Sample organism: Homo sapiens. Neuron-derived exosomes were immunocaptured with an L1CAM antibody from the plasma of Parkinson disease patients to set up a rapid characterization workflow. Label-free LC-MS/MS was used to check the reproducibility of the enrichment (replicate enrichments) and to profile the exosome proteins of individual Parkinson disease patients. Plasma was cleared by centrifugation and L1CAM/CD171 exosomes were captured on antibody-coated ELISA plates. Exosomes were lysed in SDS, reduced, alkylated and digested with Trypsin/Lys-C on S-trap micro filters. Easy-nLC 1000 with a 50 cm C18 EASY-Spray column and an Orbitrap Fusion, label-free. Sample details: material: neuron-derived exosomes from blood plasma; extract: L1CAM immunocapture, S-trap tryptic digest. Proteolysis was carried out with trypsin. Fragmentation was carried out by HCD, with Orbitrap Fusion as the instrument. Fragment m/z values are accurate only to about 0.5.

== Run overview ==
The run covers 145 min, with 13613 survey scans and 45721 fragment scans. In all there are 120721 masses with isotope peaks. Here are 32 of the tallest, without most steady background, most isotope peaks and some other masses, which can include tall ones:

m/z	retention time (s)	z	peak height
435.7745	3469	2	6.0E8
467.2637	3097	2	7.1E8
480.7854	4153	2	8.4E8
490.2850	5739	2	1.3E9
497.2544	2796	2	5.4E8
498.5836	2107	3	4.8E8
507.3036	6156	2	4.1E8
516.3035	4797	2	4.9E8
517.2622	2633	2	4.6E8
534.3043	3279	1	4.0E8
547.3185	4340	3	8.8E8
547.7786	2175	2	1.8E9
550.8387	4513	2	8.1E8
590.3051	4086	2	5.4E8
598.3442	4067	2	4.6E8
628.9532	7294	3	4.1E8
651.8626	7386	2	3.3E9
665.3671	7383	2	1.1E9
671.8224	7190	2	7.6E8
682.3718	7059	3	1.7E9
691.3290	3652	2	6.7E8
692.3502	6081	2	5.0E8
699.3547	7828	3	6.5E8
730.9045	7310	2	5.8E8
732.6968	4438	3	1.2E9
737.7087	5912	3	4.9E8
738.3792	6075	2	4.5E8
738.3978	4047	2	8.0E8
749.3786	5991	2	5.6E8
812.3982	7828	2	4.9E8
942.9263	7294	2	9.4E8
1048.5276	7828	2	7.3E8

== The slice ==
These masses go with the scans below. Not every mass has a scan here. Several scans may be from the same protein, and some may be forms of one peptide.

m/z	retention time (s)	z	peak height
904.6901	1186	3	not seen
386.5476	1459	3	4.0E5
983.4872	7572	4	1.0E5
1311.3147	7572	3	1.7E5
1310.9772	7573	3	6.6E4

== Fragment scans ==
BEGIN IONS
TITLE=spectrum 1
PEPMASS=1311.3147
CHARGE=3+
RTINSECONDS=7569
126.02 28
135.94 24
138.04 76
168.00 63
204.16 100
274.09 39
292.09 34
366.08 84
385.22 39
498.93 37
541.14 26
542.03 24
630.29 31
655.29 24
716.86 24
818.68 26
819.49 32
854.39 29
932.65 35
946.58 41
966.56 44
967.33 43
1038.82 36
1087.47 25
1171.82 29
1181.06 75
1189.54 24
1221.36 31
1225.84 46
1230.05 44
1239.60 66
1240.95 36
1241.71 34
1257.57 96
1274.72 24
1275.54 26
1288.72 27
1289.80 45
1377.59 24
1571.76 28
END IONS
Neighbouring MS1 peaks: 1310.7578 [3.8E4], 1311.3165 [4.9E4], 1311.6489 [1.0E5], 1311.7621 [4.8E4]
Peak identities: 541.14: y5 | 655.29: y6 +N | 818.68: y7 +Y | 946.58: y8 +Q | 1288.72: y12 | 1181.06: y21(2+) | 854.39: b9 | 1571.76: b15 | 168.00: b3-H2O | 1171.82: y21-H2O(2+) or y31-NH3(3+) | 135.94: Imm-Y
Sequence: GGASEHITTLAYQELPTADLMQEWGDAVQYNPAIIK as its M+1 isotope
Probability correct: 0.90
Runners-up: n/a

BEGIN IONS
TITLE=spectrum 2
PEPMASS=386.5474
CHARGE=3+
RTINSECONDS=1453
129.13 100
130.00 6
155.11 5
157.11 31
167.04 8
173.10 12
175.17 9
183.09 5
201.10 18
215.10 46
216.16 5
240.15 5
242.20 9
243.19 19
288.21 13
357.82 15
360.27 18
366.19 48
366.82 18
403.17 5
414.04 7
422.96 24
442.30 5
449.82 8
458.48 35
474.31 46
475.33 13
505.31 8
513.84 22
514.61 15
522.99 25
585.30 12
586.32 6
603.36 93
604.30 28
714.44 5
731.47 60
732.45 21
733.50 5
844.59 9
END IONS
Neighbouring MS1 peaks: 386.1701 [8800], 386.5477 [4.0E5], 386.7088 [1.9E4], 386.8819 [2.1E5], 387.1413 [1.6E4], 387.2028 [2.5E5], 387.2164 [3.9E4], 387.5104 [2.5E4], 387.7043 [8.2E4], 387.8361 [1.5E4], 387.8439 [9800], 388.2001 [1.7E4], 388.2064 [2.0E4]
Peak identities: 175.17: y1 +R | 360.27: y4 +GGA | 474.31: y5 +N | 603.36: y6 +E | 731.47: y7 +K | 366.19: y7(2+) | 844.59: y8 +L | 422.96: y8(2+) | 458.48: y9(2+) +A | 522.99: y10(2+) +E | 243.19: b2 +LE | 157.11: y1-H2O | 585.30: y6-H2O | 714.44: y7-NH3 | 513.84: y10-H2O(2+) | 215.10: a2 | 475.33: y5 isotope | 604.30: y6 isotope | 732.45: y7 isotope
Sequence: LEALKENGGAR
Probability correct: 0.90
Runners-up: n/a

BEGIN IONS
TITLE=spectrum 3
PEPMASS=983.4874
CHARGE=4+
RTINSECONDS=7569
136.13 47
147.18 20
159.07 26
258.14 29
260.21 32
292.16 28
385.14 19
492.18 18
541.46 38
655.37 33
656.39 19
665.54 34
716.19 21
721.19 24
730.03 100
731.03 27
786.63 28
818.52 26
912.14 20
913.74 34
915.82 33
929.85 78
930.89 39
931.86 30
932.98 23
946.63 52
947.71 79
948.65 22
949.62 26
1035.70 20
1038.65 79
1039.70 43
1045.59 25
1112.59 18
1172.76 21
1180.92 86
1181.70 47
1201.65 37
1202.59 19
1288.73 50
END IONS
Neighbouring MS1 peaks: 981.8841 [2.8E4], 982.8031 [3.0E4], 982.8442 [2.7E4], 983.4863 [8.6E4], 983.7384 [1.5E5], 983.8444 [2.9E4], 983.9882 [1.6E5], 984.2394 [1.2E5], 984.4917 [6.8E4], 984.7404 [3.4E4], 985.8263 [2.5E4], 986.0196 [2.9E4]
Peak identities: 147.18: y1 +K | 260.21: y2 +I | 541.46: y5 +PAI | 655.37: y6 +N | 818.52: y7 +Y | 946.63: y8 +Q | 1045.59: y9 +V | 1288.73: y12 +GDA | 1180.92: y21(2+) | 1038.65: b11 | 1201.65: b12 +Y | 665.54: b13(2+) +Q | 730.03: b14(2+) +E | 786.63: b15(2+) +L | 949.62: b10-H2O | 912.14: b18-H2O(2+) | 136.13: Imm-Y | 159.07: Imm-W | 1039.70: b11 isotope | 1202.59: b12 isotope
Sequence: GGASEHITTLAYQELPTADLMQEWGDAVQYNPAIIK
Probability correct: 0.90
Runners-up: n/a

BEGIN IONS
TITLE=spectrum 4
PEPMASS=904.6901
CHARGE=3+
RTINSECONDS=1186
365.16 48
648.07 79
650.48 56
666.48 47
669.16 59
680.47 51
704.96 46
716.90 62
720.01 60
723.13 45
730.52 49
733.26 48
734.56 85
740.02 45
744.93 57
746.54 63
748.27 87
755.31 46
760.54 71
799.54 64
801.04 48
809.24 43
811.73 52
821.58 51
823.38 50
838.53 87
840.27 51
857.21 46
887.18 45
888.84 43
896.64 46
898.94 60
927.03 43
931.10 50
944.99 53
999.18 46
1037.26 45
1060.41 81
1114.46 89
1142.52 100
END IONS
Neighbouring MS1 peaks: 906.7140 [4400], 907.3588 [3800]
Peak identities: no assignments
Sequence: no peptide assigned

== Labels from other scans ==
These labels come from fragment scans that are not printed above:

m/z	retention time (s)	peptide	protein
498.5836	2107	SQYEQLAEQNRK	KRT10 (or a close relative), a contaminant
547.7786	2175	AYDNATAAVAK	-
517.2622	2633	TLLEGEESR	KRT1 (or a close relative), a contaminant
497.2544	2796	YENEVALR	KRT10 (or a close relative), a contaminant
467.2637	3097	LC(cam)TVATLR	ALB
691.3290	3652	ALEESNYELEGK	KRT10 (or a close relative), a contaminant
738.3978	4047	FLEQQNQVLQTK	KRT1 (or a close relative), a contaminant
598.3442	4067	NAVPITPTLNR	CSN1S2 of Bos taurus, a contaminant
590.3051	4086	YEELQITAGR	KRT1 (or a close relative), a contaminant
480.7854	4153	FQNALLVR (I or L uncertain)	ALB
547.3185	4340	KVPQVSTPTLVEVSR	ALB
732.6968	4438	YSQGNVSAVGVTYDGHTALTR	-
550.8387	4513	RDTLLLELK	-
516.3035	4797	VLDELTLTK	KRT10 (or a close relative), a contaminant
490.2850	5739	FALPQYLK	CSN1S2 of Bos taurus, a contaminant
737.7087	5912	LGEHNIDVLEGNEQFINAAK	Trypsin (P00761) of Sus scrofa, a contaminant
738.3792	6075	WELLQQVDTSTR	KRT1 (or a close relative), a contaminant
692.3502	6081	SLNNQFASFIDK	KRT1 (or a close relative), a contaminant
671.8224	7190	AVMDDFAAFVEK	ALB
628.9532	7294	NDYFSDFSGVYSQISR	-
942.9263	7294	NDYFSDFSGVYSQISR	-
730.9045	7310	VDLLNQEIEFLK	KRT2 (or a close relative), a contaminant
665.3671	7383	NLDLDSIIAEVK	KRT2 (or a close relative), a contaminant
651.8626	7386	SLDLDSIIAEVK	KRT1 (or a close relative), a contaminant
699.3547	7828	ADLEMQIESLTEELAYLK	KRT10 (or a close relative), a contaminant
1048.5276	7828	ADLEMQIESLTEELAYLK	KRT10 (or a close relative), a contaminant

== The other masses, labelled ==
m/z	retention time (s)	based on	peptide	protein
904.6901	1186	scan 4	unknown	-
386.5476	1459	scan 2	LEALKENGGAR	APOA1
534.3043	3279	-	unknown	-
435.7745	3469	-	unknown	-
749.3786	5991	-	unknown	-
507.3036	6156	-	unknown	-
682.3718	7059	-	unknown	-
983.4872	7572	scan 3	GGASEHITTLAYQELPTADLMQEWGDAVQYNPAIIK	C8B
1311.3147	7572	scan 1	GGASEHITTLAYQELPTADLMQEWGDAVQYNPAIIK as its M+1 isotope	C8B
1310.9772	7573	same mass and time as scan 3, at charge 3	GGASEHITTLAYQELPTADLMQEWGDAVQYNPAIIK	C8B
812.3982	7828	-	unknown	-